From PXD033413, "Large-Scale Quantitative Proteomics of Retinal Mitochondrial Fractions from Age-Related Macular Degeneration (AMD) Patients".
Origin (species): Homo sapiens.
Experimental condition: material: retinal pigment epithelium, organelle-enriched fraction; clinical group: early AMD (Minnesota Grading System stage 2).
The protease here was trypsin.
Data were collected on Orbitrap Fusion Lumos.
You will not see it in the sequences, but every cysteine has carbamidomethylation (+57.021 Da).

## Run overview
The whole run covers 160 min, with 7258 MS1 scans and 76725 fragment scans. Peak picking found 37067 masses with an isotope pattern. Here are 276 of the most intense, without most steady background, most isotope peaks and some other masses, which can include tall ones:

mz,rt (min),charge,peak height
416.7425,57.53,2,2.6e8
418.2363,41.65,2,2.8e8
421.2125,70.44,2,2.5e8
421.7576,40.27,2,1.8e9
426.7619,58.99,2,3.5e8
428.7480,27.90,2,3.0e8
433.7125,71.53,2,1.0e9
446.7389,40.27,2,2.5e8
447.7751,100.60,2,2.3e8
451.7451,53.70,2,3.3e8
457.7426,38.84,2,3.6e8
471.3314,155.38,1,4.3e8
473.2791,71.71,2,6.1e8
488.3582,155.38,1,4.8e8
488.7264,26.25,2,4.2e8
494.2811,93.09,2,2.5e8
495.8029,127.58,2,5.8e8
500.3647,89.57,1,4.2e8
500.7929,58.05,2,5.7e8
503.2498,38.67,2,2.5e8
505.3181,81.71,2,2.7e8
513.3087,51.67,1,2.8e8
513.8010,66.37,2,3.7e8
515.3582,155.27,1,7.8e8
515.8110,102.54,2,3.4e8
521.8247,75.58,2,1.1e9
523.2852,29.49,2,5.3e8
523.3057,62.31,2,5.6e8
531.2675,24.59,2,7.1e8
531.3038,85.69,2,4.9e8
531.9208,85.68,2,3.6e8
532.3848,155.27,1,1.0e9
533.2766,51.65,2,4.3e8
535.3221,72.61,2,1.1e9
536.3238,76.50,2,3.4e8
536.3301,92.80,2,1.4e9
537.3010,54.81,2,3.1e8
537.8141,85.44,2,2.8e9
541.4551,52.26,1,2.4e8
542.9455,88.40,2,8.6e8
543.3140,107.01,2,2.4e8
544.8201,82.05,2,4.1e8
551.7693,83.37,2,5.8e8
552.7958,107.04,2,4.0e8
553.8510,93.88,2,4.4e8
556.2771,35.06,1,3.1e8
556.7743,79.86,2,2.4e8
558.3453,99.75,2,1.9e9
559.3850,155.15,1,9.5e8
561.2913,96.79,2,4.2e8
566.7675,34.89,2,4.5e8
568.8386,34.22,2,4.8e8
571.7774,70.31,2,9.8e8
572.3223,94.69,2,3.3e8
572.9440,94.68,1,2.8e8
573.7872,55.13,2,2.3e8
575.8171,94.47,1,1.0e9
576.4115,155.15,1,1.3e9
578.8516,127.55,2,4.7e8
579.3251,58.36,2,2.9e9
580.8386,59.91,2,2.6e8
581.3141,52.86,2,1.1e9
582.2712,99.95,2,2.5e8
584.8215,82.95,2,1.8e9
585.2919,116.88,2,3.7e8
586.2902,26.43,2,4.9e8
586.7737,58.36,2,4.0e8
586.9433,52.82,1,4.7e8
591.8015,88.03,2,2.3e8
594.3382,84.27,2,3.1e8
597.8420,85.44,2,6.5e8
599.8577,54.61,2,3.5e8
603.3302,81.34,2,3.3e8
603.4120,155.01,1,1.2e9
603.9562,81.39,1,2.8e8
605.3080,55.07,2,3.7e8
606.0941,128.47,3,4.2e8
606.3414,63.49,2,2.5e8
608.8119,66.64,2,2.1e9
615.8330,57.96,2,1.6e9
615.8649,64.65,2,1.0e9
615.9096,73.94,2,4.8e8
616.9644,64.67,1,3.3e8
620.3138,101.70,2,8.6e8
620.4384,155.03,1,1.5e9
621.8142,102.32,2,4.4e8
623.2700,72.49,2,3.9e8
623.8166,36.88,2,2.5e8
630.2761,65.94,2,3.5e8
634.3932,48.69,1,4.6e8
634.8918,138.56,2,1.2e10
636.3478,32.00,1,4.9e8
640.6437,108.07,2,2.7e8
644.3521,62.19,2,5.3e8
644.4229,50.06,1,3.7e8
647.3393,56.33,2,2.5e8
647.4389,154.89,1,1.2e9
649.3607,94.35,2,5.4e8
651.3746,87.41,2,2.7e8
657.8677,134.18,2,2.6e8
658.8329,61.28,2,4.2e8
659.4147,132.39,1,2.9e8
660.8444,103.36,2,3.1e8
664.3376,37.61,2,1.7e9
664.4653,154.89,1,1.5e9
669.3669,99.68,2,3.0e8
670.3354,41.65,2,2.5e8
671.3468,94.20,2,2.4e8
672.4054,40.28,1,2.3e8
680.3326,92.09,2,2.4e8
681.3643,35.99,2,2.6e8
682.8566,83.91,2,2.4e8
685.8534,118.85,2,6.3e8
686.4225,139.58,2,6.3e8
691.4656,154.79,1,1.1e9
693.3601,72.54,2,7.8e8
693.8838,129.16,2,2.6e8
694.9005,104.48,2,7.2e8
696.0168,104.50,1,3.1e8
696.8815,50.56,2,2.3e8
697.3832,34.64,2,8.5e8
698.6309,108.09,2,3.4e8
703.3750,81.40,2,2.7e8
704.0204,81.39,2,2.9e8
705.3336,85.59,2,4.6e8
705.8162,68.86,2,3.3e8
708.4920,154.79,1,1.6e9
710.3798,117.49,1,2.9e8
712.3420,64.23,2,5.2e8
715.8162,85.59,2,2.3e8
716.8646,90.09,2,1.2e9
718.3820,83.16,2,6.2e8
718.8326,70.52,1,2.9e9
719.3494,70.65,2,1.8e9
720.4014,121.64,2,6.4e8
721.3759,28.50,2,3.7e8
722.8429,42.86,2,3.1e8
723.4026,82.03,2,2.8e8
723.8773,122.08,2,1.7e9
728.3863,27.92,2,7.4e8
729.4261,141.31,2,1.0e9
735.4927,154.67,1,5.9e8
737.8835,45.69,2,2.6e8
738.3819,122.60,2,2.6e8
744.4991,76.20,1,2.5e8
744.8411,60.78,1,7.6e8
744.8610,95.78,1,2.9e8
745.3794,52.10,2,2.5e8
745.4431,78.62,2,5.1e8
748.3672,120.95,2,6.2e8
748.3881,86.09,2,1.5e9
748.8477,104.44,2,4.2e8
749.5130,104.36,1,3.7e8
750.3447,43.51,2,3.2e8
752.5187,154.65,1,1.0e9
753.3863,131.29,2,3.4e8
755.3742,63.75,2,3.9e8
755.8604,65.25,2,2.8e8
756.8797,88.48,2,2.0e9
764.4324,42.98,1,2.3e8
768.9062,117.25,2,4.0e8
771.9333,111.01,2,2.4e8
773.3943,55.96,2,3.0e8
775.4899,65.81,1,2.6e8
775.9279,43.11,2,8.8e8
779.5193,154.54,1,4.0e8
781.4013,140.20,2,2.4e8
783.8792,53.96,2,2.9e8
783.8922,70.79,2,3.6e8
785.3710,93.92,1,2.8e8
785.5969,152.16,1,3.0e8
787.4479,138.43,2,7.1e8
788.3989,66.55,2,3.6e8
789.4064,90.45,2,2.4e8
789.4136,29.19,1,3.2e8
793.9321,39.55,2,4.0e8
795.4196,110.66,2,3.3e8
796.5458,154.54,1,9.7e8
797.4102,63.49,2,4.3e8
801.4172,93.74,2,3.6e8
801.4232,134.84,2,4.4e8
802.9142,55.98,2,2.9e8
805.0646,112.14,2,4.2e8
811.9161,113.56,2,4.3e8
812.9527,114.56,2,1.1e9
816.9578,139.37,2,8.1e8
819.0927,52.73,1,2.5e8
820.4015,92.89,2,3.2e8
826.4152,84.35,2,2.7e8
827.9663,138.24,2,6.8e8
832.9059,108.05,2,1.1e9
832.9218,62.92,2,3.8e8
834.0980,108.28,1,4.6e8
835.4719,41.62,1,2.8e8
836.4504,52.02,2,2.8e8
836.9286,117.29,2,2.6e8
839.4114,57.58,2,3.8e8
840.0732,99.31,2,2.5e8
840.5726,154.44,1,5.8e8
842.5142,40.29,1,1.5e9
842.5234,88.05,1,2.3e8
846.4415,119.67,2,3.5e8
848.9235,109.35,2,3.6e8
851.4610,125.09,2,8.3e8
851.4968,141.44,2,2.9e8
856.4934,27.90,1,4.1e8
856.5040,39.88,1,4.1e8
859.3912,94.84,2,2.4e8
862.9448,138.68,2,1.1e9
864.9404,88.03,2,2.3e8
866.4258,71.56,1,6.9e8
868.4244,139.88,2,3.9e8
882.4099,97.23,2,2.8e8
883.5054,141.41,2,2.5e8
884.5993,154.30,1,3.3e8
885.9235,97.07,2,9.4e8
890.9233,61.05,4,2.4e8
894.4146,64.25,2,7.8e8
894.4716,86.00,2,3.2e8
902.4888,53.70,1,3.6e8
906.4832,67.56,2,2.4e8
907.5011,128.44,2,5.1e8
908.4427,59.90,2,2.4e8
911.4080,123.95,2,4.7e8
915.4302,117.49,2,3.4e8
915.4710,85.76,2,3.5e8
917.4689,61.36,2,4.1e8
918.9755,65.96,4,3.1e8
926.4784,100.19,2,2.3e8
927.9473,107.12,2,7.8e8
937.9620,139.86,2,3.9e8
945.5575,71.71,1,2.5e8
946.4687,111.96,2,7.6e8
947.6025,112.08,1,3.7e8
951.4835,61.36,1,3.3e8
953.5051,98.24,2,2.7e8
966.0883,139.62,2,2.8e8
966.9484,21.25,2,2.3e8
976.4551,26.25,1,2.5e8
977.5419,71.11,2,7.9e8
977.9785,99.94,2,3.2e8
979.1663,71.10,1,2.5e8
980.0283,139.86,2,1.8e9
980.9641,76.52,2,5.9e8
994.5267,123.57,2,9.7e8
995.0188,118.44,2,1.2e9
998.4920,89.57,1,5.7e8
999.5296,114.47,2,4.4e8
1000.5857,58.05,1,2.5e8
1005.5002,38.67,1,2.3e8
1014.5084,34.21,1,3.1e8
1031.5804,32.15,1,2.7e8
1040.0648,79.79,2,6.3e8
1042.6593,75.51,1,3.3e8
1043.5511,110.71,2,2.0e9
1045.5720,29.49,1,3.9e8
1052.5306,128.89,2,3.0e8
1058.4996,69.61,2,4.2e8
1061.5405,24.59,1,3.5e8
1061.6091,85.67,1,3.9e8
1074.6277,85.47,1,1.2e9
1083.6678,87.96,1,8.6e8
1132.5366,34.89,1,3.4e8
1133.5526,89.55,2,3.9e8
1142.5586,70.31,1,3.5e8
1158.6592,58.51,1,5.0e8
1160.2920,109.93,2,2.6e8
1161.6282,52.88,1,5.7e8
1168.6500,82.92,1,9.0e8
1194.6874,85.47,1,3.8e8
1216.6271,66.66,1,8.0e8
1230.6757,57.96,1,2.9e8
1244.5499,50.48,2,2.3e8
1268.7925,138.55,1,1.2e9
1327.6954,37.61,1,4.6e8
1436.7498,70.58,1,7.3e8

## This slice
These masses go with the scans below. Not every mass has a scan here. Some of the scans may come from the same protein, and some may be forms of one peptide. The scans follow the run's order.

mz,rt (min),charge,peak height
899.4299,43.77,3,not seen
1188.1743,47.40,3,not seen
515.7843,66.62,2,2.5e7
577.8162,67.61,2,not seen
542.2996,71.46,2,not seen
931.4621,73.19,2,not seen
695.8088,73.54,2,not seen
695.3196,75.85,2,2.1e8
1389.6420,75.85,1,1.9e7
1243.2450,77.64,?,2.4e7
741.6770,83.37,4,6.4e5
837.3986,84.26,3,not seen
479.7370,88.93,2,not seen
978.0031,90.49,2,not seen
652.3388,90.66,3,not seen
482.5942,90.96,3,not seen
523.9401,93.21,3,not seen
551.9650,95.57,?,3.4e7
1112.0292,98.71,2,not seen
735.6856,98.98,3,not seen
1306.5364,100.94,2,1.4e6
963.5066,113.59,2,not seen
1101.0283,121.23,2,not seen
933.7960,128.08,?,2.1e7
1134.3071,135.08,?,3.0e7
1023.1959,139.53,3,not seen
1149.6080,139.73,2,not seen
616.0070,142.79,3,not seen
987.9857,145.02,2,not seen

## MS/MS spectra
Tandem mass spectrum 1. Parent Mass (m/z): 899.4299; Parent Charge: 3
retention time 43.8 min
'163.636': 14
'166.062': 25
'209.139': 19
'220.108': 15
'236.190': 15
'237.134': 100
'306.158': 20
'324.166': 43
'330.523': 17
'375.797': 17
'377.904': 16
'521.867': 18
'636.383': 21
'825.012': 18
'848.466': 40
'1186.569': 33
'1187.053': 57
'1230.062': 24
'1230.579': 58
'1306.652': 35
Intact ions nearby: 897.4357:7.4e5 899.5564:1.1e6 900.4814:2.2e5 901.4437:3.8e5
Potential peptides: unassigned

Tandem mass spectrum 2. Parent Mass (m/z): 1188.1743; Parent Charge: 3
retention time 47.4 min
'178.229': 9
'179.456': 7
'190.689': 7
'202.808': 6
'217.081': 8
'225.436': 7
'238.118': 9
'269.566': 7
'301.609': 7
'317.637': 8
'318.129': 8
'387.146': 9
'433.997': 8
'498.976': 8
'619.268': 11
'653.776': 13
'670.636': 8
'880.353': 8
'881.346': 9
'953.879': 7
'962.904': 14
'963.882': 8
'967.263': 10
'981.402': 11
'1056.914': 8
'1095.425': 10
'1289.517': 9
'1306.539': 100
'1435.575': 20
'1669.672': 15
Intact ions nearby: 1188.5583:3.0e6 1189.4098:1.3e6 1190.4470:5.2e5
Potential peptides:
* SETSVANGSQSESSVSTPSASFEPNNTCENSQSR | 60%
* other | 40%
From: UBX domain-containing protein 4 (UBXN4, Q92575), if the peptide is right
Marked peaks: b2+ = 217.081 | b3+ = 318.129 | b4-H2O+ = 387.146 | int PSASFE = 619.268 | y11++ = 653.776 | y7+ = 880.353 | y17++ = 962.904 | y8+ = 981.402 | y11-NH3+ = 1289.517 | y11+ = 1306.539 | y12+ = 1435.575 | y14+ = 1669.672

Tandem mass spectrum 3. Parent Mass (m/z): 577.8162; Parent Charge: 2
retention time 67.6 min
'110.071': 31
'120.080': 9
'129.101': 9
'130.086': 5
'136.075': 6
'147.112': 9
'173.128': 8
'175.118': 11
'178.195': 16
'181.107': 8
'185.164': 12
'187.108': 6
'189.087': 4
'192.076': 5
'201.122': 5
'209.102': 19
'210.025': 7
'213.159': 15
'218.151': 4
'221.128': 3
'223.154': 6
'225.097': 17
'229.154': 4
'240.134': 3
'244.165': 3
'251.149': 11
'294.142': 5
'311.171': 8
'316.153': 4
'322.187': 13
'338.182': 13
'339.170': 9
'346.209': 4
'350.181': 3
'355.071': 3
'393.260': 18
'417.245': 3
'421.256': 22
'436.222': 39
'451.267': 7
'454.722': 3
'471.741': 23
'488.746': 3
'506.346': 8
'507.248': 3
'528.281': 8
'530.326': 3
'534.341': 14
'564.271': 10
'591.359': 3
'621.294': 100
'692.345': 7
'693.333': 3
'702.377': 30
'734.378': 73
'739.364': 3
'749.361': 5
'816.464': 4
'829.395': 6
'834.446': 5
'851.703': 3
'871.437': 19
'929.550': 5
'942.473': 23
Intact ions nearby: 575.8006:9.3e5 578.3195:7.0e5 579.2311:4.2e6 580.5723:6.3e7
Potential peptides:
* VLAHLGGGSTSR | 99%
From: Dolichyl-diphosphooligosaccharide--protein glycosyltransferase subunit 1 (RPN1, P04843)
Marked peaks: imm H = 110.071 | y1+ = 175.118 | int AH-CO = 181.107 | a2+ = 185.164 | int ST = 189.087 | int AH = 209.102 | b2+ = 213.159 | int HL-CO = 223.154 | int HL = 251.149 | int LAH = 322.187 | a4+ = 393.260 | b4+ = 421.256 | y9++ = 436.222 | y10++ = 471.741 | a5+ = 506.346 | y5+ = 507.248 | y11++ = 528.281 | b5+ = 534.341 | y6+ = 564.271 | b6+ = 591.359 | y7+ = 621.294 | y8+ = 734.378 | y9+ = 871.437 | y10+ = 942.473

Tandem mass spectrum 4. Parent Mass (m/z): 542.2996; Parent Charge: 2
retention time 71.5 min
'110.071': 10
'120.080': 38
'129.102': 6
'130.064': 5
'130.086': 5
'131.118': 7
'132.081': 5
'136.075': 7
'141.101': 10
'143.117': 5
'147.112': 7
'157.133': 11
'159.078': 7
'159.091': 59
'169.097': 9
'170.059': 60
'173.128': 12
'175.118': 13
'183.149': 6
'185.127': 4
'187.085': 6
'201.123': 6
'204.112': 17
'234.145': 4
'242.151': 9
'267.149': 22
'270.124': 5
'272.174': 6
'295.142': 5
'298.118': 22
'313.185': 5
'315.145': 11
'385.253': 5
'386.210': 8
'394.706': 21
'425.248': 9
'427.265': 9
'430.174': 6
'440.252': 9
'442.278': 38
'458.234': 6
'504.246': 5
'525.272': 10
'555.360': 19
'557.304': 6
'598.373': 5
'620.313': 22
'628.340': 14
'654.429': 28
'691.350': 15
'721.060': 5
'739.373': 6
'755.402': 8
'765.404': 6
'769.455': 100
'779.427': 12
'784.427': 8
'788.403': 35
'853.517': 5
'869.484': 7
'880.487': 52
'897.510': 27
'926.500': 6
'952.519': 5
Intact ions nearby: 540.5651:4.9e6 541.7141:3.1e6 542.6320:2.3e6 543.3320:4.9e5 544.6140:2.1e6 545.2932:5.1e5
Potential peptides:
* WQDVLPVAR | 99%
From: Tetratricopeptide repeat protein 38 (TTC38, Q5R3I4)
Marked peaks: imm W = 159.091 | y1+ = 175.118 | b2-NH3+ = 298.118 | b2+ = 315.145 | y4-NH3+ = 425.248 | b3+ = 430.174 | y8-H2O++ = 440.252 | y4+ = 442.278 | y5+ = 555.360 | y6+ = 654.429 | b6+ = 739.373 | y7+ = 769.455 | y8-NH3+ = 880.487 | y8+ = 897.510

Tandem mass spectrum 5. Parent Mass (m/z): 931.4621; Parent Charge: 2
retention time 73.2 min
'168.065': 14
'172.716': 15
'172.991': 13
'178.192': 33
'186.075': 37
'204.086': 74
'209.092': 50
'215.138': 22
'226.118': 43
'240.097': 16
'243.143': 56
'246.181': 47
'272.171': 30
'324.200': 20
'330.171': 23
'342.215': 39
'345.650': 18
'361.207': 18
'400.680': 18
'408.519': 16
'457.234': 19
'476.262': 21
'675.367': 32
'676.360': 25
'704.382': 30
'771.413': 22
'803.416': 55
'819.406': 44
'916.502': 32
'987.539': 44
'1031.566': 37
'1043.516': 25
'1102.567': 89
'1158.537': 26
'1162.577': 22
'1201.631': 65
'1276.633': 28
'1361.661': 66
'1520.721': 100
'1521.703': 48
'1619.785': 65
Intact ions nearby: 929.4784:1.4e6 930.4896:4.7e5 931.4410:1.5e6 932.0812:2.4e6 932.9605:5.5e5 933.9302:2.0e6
Potential peptides:
* NKVDENMVIDETLDVK | 99%
From: Amyloid beta precursor like protein 2 (APLP2, Q06481)
Marked peaks: b2-NH3+ = 226.118 | b2+ = 243.143 | y2+ = 246.181 | b3-H2O+ = 324.200 | b3+ = 342.215 | y3+ = 361.207 | b4+ = 457.234 | y6+ = 704.382 | y7+ = 819.406 | y9+ = 1031.566 | b9+ = 1043.516 | b10+ = 1158.537 | y11+ = 1276.633 | y13+ = 1520.721 | y14+ = 1619.785
Likely interfering peptide: LEEQCVDALQAQGFPR, charge 2, m/z 930.95; its peaks: y2+ = 272.171 | y4+ = 476.262 | y7+ = 803.416 | y8+ = 916.502 | y9+ = 987.539 | y10+ = 1102.567 | y11+ = 1201.631 | y12+ = 1361.661

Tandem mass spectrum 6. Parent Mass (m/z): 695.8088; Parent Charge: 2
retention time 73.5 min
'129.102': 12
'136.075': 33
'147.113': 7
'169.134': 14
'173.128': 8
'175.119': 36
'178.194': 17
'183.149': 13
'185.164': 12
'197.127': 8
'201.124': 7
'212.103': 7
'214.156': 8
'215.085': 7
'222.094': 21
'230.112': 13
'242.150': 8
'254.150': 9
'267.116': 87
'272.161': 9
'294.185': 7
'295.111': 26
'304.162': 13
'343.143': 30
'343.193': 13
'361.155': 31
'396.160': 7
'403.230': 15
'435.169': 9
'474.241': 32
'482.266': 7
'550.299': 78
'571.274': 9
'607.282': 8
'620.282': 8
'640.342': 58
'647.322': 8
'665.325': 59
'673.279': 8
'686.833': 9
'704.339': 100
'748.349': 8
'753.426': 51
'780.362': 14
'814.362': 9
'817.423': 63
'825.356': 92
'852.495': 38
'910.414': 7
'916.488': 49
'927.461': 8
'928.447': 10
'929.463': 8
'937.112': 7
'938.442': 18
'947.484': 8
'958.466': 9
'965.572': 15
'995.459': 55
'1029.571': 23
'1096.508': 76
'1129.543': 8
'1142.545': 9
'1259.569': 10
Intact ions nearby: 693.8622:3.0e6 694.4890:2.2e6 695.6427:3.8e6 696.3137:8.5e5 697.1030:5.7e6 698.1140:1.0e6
Potential peptides:
* MYTGLCN(+0.98)FVER | 99%
From: Metalloproteinase inhibitor 3 (TIMP3, P35625)
Marked peaks: imm Y = 136.075 | y1+ = 175.119 | int TGL-H2O = 254.150 | a2+ = 267.116 | int TGL = 272.161 | b2+ = 295.111 | y2+ = 304.162 | b3+ = 396.160 | y3+ = 403.230 | b4-H2O+ = 435.169 | y4+ = 550.299 | y5+ = 665.325 | y6+ = 825.356 | y7+ = 938.442 | y8+ = 995.459 | y9+ = 1096.508 | y10+ = 1259.569

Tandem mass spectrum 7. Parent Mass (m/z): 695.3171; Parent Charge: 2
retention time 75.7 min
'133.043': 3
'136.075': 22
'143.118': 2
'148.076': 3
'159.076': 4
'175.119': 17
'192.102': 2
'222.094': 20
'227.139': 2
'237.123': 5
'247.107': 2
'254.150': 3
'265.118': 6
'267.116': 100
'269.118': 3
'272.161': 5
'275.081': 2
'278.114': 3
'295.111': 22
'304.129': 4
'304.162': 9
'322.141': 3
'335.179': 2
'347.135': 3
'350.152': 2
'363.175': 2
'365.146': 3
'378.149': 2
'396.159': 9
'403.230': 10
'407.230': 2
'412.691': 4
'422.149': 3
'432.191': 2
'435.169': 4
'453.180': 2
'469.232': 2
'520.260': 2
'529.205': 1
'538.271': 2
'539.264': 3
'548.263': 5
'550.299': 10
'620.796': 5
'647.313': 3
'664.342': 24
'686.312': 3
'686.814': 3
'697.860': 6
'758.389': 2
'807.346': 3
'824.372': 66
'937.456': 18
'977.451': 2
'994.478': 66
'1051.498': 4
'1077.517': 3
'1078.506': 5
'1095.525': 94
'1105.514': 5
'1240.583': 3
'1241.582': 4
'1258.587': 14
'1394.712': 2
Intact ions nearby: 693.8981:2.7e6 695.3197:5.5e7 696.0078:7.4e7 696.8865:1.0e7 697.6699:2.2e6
Relative to scan 6, this peptide measures about 0.98 Da lighter. Recurring here: scan 6's b2+, b3+, y1+, y2+, y3+ and y4+. Moved by the same mass: that scan's y5+ to 664.342, y6+ to 824.372, y7+ to 937.456, y8+ to 994.478, y9+ to 1095.525.
Potential peptides:
* MYTGLCNFVER | 99%
From: Metalloproteinase inhibitor 3 (TIMP3, P35625)
Marked peaks: imm C(cam) = 133.043 | imm Y = 136.075 | int TG = 159.076 | y1+ = 175.119 | int YT-CO = 237.123 | int YT-H2O = 247.107 | int TGL-H2O = 254.150 | int YT = 265.118 | a2+ = 267.116 | int TGL = 272.161 | int CN = 275.081 | b2+ = 295.111 | int YTG-H2O = 304.129 | y2+ = 304.162 | int YTG = 322.141 | b3-H2O+ = 378.149 | b3+ = 396.159 | y3+ = 403.230 | y6++ = 412.691 | int CNF = 422.149 | int TGLC = 432.191 | b4-H2O+ = 435.169 | b4+ = 453.180 | y7++ = 469.232 | y9-H2O++ = 539.264 | y9++ = 548.263 | y4+ = 550.299 | y10-H2O++ = 620.796 | y5-NH3+ = 647.313 | y5+ = 664.342 | precursor-H2O++ = 686.312 | precursor-H2O++ isotope = 686.814 | y6-NH3+ = 807.346 | y6+ = 824.372 | y7+ = 937.456 | y8-NH3+ = 977.451 | y8+ = 994.478 | y9-H2O+ = 1077.517 | y9-NH3+ = 1078.506 | y9+ = 1095.525 | y10-H2O+ = 1240.583 | y10-H2O+ isotope = 1241.582 | y10+ = 1258.587

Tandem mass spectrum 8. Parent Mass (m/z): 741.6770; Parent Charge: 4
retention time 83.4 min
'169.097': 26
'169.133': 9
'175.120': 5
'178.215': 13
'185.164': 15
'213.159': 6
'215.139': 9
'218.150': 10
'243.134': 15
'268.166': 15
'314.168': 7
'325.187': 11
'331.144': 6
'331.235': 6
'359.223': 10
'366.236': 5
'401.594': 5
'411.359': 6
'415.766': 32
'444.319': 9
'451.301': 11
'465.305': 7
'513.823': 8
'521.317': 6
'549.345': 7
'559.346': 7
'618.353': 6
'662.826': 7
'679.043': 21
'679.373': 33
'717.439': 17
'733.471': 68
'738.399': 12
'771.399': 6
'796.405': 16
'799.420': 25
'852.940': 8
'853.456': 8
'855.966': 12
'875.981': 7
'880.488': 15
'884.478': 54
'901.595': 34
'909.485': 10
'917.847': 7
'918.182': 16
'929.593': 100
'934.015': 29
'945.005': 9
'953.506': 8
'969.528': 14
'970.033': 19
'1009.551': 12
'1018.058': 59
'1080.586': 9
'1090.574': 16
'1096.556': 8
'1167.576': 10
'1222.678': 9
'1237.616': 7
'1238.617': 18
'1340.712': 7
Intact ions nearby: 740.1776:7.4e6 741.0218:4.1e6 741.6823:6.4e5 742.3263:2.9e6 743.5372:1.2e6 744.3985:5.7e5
Potential peptides:
* LVGRPPLPVPAVGIGTVHLHQHEDILAK | 99%
From: 2-oxoadipate dehydrogenase complex component E1 (DHTKD1, Q96HY7)
Marked peaks: int PA = 169.097 | a2+ = 185.164 | b2+ = 213.159 | y2+ = 218.150 | int VPA = 268.166 | int PAVG = 325.187 | y3+ = 331.235 | b8++ = 415.766 | y4+ = 444.319 | b9++ = 465.305 | b10++ = 513.823 | b11++ = 549.345 | y5+ = 559.346 | y19+++ = 679.043 | y19+++ isotope = 679.373 | b7+ = 733.471 | y14++ = 799.420 | y15++ = 855.966 | y16++ = 884.478 | a9+ = 901.595 | y26+++ = 917.847 | y26+++ isotope = 918.182 | b9+ = 929.593 | y17++ = 934.015 | y8+ = 953.506 | y18++ = 969.528 | y18++ isotope = 970.033 | y19-NH3++ = 1009.551 | y19++ = 1018.058 | y9+ = 1090.574 | y11+ = 1340.712

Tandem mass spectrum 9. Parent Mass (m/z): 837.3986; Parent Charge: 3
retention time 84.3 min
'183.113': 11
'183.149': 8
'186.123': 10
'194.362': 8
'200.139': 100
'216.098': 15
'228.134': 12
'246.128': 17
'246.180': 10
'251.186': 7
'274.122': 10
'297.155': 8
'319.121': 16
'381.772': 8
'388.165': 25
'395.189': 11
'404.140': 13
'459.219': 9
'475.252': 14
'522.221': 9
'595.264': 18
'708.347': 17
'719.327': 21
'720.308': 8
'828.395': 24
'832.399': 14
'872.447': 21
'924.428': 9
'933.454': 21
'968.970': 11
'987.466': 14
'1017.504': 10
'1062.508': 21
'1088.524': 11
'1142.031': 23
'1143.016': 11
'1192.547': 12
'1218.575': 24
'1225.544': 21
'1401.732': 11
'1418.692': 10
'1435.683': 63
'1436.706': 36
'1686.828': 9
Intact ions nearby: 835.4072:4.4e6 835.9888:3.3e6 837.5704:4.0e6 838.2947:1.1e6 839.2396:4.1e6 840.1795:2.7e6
Potential peptides:
* NICWGTQSKPLYETIEDNDVK | 99%
From: Large ribosomal subunit protein mL65 (MRPS30, Q9NP92)
Marked peaks: a2+ = 200.139 | int QS = 216.098 | b2+ = 228.134 | int IC-CO = 246.128 | y2+ = 246.180 | int IC = 274.122 | b3+ = 388.165 | int CWG = 404.140 | y4+ = 475.252 | y18+++ = 708.347 | y6+ = 719.327 | y7+ = 832.399 | y8+ = 933.454 | y17++ = 968.970 | y9+ = 1062.508 | y19++ = 1142.031 | y10+ = 1225.544 | y12-NH3+ = 1418.692 | y12+ = 1435.683

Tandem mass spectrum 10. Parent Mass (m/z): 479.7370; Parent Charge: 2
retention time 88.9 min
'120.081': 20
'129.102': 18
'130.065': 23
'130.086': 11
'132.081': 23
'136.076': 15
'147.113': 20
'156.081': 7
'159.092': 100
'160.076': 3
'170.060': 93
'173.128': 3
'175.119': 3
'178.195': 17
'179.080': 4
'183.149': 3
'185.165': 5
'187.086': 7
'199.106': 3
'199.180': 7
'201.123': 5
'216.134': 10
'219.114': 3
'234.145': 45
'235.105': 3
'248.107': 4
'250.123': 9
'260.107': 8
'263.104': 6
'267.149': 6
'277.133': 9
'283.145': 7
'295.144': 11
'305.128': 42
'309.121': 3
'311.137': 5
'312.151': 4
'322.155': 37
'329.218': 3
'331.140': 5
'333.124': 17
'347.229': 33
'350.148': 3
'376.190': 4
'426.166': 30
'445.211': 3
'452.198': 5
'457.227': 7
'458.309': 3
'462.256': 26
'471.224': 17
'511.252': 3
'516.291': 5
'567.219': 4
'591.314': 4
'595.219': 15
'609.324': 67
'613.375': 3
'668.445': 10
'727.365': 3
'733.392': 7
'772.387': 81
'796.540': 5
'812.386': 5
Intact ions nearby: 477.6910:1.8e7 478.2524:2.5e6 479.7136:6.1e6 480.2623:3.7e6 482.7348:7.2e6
Potential peptides:
* WYFDLSK | 99%
From: Amyloid beta precursor like protein 2 (APLP2, Q06481)
Marked peaks: imm F = 120.081 | y1-H2O+ = 129.102 | y1-NH3+ = 130.086 | imm Y = 136.076 | y1+ = 147.113 | imm W = 159.092 | int LS-CO = 173.128 | int LS = 201.123 | y2-H2O+ = 216.134 | y2+ = 234.145 | int FD-CO = 235.105 | int FD = 263.104 | int YF-CO = 283.145 | int YF = 311.137 | a2+ = 322.155 | y3-H2O+ = 329.218 | y3+ = 347.229 | b2+ = 350.148 | int FDL = 376.190 | int YFD = 426.166 | y4+ = 462.256 | precursor-NH3++ = 471.224 | y5-H2O+ = 591.314 | y5+ = 609.324 | y6+ = 772.387

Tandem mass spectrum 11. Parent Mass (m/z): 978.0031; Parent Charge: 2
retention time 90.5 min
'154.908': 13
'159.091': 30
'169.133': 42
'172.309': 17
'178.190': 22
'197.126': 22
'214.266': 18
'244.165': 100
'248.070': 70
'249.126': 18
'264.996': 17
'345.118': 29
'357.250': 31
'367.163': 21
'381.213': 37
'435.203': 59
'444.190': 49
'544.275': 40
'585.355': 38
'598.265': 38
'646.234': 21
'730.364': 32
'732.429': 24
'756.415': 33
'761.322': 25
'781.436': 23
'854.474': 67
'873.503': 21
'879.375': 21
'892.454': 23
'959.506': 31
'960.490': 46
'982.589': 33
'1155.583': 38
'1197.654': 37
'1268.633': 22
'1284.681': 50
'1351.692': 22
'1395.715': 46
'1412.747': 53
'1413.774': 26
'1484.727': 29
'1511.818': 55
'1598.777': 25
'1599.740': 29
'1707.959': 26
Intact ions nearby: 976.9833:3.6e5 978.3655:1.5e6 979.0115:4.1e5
Potential peptides:
* SCPVVQSSQHLFLDLPK | 99%
From: Methionine--tRNA ligase, cytoplasmic (MARS1, P56192)
Marked peaks: int PV-CO = 169.133 | int PV = 197.126 | y2+ = 244.165 | b2+ = 248.070 | b3+ = 345.118 | y3+ = 357.250 | b4+ = 444.190 | y5+ = 585.355 | y6+ = 732.429 | y13++ = 756.415 | y15++ = 854.474 | y8+ = 982.589 | y10+ = 1197.654 | y11+ = 1284.681 | y12-NH3+ = 1395.715 | y12+ = 1412.747 | y13+ = 1511.818 | b14+ = 1598.777 | y15+ = 1707.959

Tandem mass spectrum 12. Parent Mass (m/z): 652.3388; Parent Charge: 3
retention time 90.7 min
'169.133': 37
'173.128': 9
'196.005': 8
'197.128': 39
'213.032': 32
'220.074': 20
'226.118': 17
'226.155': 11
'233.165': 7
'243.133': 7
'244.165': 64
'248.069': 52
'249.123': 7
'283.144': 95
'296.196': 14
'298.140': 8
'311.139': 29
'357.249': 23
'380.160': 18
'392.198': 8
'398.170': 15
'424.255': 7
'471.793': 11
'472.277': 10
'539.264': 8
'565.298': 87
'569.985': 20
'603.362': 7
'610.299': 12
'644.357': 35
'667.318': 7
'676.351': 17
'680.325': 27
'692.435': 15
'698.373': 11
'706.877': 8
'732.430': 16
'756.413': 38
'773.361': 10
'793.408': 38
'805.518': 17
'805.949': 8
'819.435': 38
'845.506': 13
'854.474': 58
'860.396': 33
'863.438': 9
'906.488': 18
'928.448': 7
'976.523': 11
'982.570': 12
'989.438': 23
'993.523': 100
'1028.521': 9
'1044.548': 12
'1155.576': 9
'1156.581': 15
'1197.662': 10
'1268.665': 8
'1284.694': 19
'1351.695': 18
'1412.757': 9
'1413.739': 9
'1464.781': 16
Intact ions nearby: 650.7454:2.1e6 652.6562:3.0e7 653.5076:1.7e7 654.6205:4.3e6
The same neutral mass as scan 11, in a different charge state and at about the same time. Shared peaks include scan 11's y3+, y6+, y8+, y10+, y11+, y12+, y13++ and y15++.
Potential peptides:
* SCPVVQSSQHLFLDLPK | 99%
From: Methionine--tRNA ligase, cytoplasmic (MARS1, P56192)
Marked peaks: a2+ = 220.074 | y2-H2O+ = 226.155 | y2+ = 244.165 | b2+ = 248.069 | int PVV = 296.196 | y3+ = 357.249 | int PVVQ = 424.255 | y4+ = 472.277 | y15+++ = 569.985 | y12-NH3++ = 698.373 | y12++ = 706.877 | y6+ = 732.430 | y13++ = 756.413 | y14++ = 805.949 | y7+ = 845.506 | y15++ = 854.474 | y8+ = 982.570 | y10+ = 1197.662 | y11+ = 1284.694 | y12+ = 1412.757
Likely interfering peptide: FYSLLDPSYAK, charge 2, m/z 652.33; its peaks: b2+ = 311.139 | b3+ = 398.170 | y5+ = 565.298 | y6+ = 680.325 | y7+ = 793.408 | y8+ = 906.488 | y9+ = 993.523 | y10+ = 1156.581

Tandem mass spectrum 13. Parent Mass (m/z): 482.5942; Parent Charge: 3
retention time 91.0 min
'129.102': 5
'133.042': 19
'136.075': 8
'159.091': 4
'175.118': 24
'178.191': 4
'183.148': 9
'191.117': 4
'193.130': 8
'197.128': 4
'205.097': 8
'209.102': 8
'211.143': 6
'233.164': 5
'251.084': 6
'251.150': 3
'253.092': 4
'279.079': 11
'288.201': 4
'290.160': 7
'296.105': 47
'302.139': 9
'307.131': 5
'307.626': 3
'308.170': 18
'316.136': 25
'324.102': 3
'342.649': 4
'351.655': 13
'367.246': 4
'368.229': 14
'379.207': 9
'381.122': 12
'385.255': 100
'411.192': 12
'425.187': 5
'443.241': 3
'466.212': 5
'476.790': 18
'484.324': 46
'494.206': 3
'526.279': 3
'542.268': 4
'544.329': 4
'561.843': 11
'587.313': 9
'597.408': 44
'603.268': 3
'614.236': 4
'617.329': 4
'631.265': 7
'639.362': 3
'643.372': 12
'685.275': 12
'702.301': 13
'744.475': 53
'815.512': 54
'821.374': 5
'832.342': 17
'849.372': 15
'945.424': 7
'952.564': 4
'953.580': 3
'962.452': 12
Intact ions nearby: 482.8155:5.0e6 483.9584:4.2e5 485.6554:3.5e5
Potential peptides:
* CYGLHAFIVPIR | 99%
From: Peroxisomal acyl-coenzyme A oxidase 1 (ACOX1, Q15067)
Marked peaks: a1+ = 133.042 | imm Y = 136.075 | y1+ = 175.118 | int PI-CO = 183.148 | y3++ = 193.130 | int VP = 197.128 | int HA = 209.102 | int PI = 211.143 | int LH = 251.150 | y2+ = 288.201 | a2+ = 296.105 | b5-H2O++ = 307.131 | int GLH = 308.170 | b5++ = 316.136 | b2+ = 324.102 | b6-H2O++ = 342.649 | b6++ = 351.655 | y3-H2O+ = 367.246 | y3-NH3+ = 368.229 | int GLHA = 379.207 | b3+ = 381.122 | y3+ = 385.255 | b7++ = 425.187 | a4+ = 466.212 | y8++ = 476.790 | y4+ = 484.324 | b4+ = 494.206 | y10++ = 561.843 | y5+ = 597.408 | a5+ = 603.268 | b5+ = 631.265 | y11++ = 643.372 | b6+ = 702.301 | y6+ = 744.475 | y7+ = 815.512 | a7+ = 821.374 | b7+ = 849.372 | y8+ = 952.564 | b8+ = 962.452

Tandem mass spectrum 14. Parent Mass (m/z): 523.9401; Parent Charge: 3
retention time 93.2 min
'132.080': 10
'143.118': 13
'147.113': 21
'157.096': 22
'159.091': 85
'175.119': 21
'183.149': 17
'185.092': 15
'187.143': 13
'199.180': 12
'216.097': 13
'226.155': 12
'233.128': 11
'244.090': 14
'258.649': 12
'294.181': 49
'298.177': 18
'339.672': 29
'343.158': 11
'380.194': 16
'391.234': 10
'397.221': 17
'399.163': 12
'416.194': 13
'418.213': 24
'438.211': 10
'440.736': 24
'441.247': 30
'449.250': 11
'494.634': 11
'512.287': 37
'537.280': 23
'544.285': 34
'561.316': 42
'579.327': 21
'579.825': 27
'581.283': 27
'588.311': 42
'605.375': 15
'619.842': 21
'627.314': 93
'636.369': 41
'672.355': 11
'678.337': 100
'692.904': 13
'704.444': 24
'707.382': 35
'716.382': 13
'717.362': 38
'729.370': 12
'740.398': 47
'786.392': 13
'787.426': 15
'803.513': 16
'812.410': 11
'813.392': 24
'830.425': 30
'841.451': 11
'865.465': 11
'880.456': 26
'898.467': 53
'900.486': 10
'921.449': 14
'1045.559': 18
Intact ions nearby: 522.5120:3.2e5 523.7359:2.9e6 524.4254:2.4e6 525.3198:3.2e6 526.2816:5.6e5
Potential peptides:
* KPGNFQGTLDAFFK | 99%
From: Mitochondrial glutathione transporter SLC25A40 (SLC25A40, Q8TBP6)
Marked peaks: y1+ = 147.113 | b2+ = 226.155 | y2+ = 294.181 | b4-NH3+ = 380.194 | b4+ = 397.221 | int PGNF = 416.194 | y8-H2O++ = 440.736 | y3+ = 441.247 | y4+ = 512.287 | b5+ = 544.285 | y5+ = 627.314 | b6+ = 672.355 | b7+ = 729.370 | y6+ = 740.398 | b8-H2O+ = 812.410 | b8-NH3+ = 813.392 | b8+ = 830.425 | y7+ = 841.451 | y8-H2O+ = 880.456 | y8+ = 898.467
Likely interfering peptide: SPILLGSLAHQIYR, charge 3, m/z 523.30; its peaks: y1+ = 175.119 | b2+ = 185.092 | b3+ = 298.177 | y4+ = 579.327 | y5+ = 716.382 | y6+ = 787.426

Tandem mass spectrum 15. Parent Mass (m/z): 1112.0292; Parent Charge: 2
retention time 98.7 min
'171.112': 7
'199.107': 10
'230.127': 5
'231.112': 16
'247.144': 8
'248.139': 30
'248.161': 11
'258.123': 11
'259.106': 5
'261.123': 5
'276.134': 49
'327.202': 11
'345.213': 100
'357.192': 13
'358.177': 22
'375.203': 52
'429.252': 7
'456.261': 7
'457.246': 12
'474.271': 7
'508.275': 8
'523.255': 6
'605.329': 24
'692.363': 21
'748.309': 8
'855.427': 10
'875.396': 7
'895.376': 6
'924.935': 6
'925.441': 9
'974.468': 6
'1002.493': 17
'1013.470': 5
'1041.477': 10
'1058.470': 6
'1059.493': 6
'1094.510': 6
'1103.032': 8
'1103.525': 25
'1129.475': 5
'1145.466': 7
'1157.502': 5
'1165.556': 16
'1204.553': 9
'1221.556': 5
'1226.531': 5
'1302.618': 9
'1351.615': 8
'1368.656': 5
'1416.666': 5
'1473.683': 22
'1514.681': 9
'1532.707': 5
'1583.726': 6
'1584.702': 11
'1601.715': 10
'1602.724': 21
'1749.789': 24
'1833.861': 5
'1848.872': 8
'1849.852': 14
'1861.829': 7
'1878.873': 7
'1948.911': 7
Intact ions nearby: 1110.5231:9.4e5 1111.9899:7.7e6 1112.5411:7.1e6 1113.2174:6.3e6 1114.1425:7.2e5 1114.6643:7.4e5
Potential peptides:
* QFVVFEGNHYFYSPYPTK | 99%
From: Dolichyl-diphosphooligosaccharide--protein glycosyltransferase subunit 1 (RPN1, P04843)
Marked peaks: int PT-CO = 171.112 | int PT = 199.107 | int FV = 247.144 | a2+ = 248.139 | y2+ = 248.161 | b2-H2O+ = 258.123 | b2-NH3+ = 259.106 | int PY = 261.123 | b2+ = 276.134 | y3-H2O+ = 327.202 | y3+ = 345.213 | b3-H2O+ = 357.192 | b3-NH3+ = 358.177 | b3+ = 375.203 | b4-H2O+ = 456.261 | b4-NH3+ = 457.246 | b4+ = 474.271 | y4+ = 508.275 | y5+ = 605.329 | y6+ = 692.363 | y7+ = 855.427 | y14++ = 875.396 | y15++ = 924.935 | y15++ isotope = 925.441 | y16++ = 974.468 | y8+ = 1002.493 | b9-NH3+ = 1041.477 | precursor-H2O++ = 1103.032 | precursor-NH3++ = 1103.525 | y9+ = 1165.556 | b10-NH3+ = 1204.553 | b10+ = 1221.556 | y10+ = 1302.618 | b11-NH3+ = 1351.615 | y11+ = 1416.666 | y12+ = 1473.683 | b12-NH3+ = 1514.681 | y13-H2O+ = 1584.702 | b13-NH3+ = 1601.715 | y13+ = 1602.724 | y14+ = 1749.789 | y15+ = 1848.872 | b15-NH3+ = 1861.829

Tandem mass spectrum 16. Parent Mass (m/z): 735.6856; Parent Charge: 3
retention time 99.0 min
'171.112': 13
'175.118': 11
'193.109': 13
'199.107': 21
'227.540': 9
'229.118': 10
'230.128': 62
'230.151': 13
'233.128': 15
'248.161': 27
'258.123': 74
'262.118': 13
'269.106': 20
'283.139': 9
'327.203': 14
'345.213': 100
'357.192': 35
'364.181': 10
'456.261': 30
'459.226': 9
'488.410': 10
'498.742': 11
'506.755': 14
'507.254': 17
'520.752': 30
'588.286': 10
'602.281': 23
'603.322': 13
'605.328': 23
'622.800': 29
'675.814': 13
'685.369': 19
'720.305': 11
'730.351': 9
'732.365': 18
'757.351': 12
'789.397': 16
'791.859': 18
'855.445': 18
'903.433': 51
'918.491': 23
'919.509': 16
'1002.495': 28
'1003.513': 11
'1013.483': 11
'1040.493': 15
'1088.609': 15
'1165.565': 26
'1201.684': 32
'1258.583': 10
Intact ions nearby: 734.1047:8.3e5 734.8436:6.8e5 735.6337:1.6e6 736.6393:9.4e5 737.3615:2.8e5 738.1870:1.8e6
Compared with scan 15, this peptide measures about 18.01 Da lighter. Shared peaks include that scan's y2+, y3+, y5+, y8+ and y9+.
Potential peptides:
* QFVVFE(-18.01)GNHYFYSPYPTK | 60%
* other | 40%
From: Dolichyl-diphosphooligosaccharide--protein glycosyltransferase subunit 1 (RPN1, P04843), if the peptide is right
Marked peaks: int PT-CO = 171.112 | int PT = 199.107 | y2-H2O+ = 230.151 | y2+ = 248.161 | b2-H2O+ = 258.123 | y3-H2O+ = 327.203 | y3+ = 345.213 | b3-H2O+ = 357.192 | b4-H2O+ = 456.261 | int PYPT = 459.226 | b9++ = 520.752 | b10++ = 602.281 | b5-H2O+ = 603.322 | y5+ = 605.328 | b11++ = 675.814 | b6+ = 732.365 | b12++ = 757.351 | b7+ = 789.397 | b13-H2O++ = 791.859 | b8+ = 903.433 | y8+ = 1002.495 | b9+ = 1040.493 | y9+ = 1165.565

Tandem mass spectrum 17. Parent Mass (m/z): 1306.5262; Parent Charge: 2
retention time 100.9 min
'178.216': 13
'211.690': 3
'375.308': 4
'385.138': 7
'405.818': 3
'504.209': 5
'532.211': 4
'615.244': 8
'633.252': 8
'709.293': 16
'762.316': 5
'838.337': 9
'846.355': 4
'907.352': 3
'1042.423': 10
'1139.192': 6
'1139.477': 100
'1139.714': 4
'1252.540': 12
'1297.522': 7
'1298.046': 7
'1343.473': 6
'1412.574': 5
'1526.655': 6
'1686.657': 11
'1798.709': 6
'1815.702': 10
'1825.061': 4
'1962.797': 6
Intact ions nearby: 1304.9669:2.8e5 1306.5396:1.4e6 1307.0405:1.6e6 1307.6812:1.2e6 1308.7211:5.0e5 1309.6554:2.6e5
Potential peptides:
* QTGDFTFECNCLPGFEGSTCER | 90%
From: Neurogenic locus notch homolog protein 2 (NOTCH2, Q04721)
Marked peaks: b4-NH3+ = 385.138 | b5-NH3+ = 532.211 | b6-NH3+ = 633.252 | y6+ = 709.293 | y7+ = 838.337 | y9+ = 1042.423 | y10+ = 1139.477 | y11+ = 1252.540 | precursor-H2O++ = 1297.522 | b11-NH3+ = 1343.473 | y12+ = 1412.574 | y13+ = 1526.655 | y14+ = 1686.657 | y15-NH3+ = 1798.709 | y15+ = 1815.702 | y16+ = 1962.797

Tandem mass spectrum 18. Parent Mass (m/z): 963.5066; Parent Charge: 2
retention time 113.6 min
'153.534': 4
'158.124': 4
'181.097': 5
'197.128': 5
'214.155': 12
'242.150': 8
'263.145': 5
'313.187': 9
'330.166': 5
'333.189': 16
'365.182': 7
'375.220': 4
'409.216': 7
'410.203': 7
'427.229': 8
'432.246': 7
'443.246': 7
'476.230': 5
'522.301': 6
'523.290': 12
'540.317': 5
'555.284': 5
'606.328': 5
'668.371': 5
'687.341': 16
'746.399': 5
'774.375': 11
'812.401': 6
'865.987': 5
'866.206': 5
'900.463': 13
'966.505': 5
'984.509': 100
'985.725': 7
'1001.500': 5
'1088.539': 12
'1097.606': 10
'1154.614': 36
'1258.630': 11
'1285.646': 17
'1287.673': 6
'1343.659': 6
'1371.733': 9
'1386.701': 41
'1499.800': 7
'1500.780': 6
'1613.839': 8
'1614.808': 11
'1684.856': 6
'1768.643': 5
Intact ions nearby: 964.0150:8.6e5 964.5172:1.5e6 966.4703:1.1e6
Potential peptides:
* QLANITMGLPLSPAADSAR | 99%
From: WD repeat-containing protein 7 (WDR7, Q9Y4E6)
Marked peaks: a2+ = 214.155 | b2+ = 242.150 | b3+ = 313.187 | y3+ = 333.189 | b4-H2O+ = 409.216 | b4-NH3+ = 410.203 | b4+ = 427.229 | b5-H2O+ = 522.301 | b5-NH3+ = 523.290 | b5+ = 540.317 | y7+ = 687.341 | y8+ = 774.375 | b8-NH3+ = 812.401 | y10-H2O+ = 966.505 | y10+ = 984.509 | y11+ = 1097.606 | y12+ = 1154.614 | y13+ = 1285.646 | y14+ = 1386.701 | y15+ = 1499.800 | y16+ = 1613.839 | y17+ = 1684.856

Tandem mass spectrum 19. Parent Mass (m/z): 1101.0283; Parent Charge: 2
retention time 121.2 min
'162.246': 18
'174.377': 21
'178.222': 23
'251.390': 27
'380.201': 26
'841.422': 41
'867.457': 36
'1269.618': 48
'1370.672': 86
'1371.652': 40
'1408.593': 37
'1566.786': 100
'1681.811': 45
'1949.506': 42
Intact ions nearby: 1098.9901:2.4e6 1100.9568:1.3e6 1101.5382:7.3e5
Potential peptides:
* ESFGVDPVTSQNVQYFLDR | 90%
From: [Pyruvate dehydrogenase (acetyl-transferring)] kinase isozyme 1, mitochondrial (PDK1, Q15118)
Marked peaks: y6+ = 841.422 | y10+ = 1269.618 | y11+ = 1370.672 | y13+ = 1566.786 | y14+ = 1681.811

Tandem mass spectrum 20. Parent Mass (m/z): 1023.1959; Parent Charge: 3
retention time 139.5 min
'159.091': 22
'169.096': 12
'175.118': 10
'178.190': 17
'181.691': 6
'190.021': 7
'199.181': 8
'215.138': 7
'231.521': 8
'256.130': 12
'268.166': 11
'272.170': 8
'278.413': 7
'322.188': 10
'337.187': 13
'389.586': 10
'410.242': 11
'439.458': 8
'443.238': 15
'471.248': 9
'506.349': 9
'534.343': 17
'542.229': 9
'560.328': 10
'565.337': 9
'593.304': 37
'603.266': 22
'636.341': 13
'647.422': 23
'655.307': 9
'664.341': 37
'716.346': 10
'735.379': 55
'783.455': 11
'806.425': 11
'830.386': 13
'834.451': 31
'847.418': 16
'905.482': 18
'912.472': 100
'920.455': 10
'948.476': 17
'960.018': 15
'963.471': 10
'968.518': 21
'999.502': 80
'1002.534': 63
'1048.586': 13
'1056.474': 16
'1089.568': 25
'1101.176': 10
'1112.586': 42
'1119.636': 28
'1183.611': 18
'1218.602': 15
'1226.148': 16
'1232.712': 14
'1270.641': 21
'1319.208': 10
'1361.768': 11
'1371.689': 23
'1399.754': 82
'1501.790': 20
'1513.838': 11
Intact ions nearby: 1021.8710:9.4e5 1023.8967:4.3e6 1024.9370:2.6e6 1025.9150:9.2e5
Potential peptides:
* LLDEYNVTPSPPGTVLTSALSPVICGPNR | 99%
From: Neurogenic locus notch homolog protein 2 (NOTCH2, Q04721)
Marked peaks: y1+ = 175.118 | a2+ = 199.181 | int PGT = 256.130 | y4+ = 443.238 | b4+ = 471.248 | int PPGTVL = 565.337 | y5+ = 603.266 | y6+ = 716.346 | b7-NH3+ = 830.386 | y16-NH3++ = 834.451 | b7+ = 847.418 | y8+ = 912.472 | b8+ = 948.476 | y19-NH3++ = 960.018 | y19++ = 968.518 | y9+ = 999.502 | y10+ = 1112.586 | y11+ = 1183.611 | y12+ = 1270.641 | y13+ = 1371.689

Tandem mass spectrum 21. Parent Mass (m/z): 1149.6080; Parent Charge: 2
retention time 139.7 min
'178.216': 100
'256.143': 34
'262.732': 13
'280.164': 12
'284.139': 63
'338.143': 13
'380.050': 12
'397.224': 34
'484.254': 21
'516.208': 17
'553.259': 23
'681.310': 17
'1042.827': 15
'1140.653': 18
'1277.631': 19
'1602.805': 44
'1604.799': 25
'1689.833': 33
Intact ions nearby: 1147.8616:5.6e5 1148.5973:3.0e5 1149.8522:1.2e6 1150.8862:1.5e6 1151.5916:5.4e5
Potential peptides:
* VLPWLSPEVLQQNLQGYDAK | 90%
From: STE20-related kinase adapter protein alpha (STRADA, Q7RTN6)
Marked peaks: int LPW = 397.224 | int PWLS = 484.254 | y5+ = 553.259 | y6+ = 681.310 | y11+ = 1277.631 | y14+ = 1602.805 | y15+ = 1689.833

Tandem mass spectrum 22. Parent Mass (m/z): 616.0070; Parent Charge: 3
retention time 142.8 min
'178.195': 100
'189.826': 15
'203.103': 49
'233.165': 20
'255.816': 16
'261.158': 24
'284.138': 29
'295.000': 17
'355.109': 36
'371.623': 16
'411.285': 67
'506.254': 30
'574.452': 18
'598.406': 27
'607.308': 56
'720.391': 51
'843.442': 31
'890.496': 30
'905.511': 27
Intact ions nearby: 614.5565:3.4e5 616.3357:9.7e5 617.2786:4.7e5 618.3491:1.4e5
Potential peptides:
* FLEPWLGLGLLTSTGNK | 90%
From: Cytochrome P450 4V2 (CYP4V2, Q6ZWL3)
Marked peaks: a2+ = 233.165 | b2+ = 261.158 | y5+ = 506.254 | y6+ = 607.308 | y7+ = 720.391 | b7+ = 843.442 | y9+ = 890.496

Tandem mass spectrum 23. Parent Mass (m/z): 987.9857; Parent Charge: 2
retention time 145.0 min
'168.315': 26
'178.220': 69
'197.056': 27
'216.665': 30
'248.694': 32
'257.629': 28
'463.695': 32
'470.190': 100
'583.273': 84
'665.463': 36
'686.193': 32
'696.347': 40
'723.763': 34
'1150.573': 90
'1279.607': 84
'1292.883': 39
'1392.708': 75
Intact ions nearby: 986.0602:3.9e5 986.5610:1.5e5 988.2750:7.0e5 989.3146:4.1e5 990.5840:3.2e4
Potential peptides:
* (-17.03)-QETQLLEDYVEAIEGVR | 90%
From: Endoplasmic reticulum mannosyl-oligosaccharide 1,2-alpha-mannosidase (MAN1B1, Q9UKM7)
Marked peaks: b4+ = 470.190 | b5+ = 583.273 | b6+ = 696.347 | y10+ = 1150.573 | y11+ = 1279.607 | y12+ = 1392.708

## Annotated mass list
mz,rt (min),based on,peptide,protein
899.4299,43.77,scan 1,unassigned,-
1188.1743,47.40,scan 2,SETSVANGSQSESSVSTPSASFEPNNTCENSQSR (uncertain),"UBXN4, if the peptide is right"
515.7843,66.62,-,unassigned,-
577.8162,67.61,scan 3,VLAHLGGGSTSR,RPN1
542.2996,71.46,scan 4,WQDVLPVAR,TTC38
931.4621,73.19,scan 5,NKVDENMVIDETLDVK,APLP2
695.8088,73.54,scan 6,MYTGLCN(+0.98)FVER,TIMP3
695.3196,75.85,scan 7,MYTGLCNFVER,TIMP3
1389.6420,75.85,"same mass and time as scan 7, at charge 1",MYTGLCNFVER,TIMP3
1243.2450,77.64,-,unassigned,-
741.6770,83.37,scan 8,LVGRPPLPVPAVGIGTVHLHQHEDILAK,DHTKD1
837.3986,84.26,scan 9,NICWGTQSKPLYETIEDNDVK,MRPS30
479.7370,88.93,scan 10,WYFDLSK,APLP2
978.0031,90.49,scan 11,SCPVVQSSQHLFLDLPK,MARS1
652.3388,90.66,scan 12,SCPVVQSSQHLFLDLPK,MARS1
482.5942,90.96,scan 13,CYGLHAFIVPIR,ACOX1
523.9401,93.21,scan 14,KPGNFQGTLDAFFK,SLC25A40
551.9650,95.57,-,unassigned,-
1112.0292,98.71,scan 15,QFVVFEGNHYFYSPYPTK,RPN1
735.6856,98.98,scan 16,QFVVFE(-18.01)GNHYFYSPYPTK (uncertain),"RPN1, if the peptide is right"
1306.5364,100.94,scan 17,QTGDFTFECNCLPGFEGSTCER,NOTCH2
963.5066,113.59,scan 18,QLANITMGLPLSPAADSAR,WDR7
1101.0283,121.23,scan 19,ESFGVDPVTSQNVQYFLDR,PDK1
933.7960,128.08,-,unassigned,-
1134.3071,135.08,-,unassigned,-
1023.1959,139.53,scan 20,LLDEYNVTPSPPGTVLTSALSPVICGPNR,NOTCH2
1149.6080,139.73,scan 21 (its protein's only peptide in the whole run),VLPWLSPEVLQQNLQGYDAK,STRADA (rests on one peptide)
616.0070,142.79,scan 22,FLEPWLGLGLLTSTGNK,CYP4V2
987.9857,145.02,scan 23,(-17.03)-QETQLLEDYVEAIEGVR,MAN1B1

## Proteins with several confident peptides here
- Scans 3 and 15: 2 peptides of Dolichyl-diphosphooligosaccharide--protein glycosyltransferase subunit 1 (RPN1, P04843). These scans cover residues 54-65 and 152-169 of its 607 residues. Scan 16 may belong here too.
- Scans 5 and 10: 2 peptides of Amyloid beta precursor like protein 2 (APLP2, Q06481). These scans cover residues 326-332 and 647-662 of its 763 residues.
- Scans 17 and 20: 2 peptides of Neurogenic locus notch homolog protein 2 (NOTCH2, Q04721). These scans cover residues 238-259 and 2061-2089 of its 2471 residues.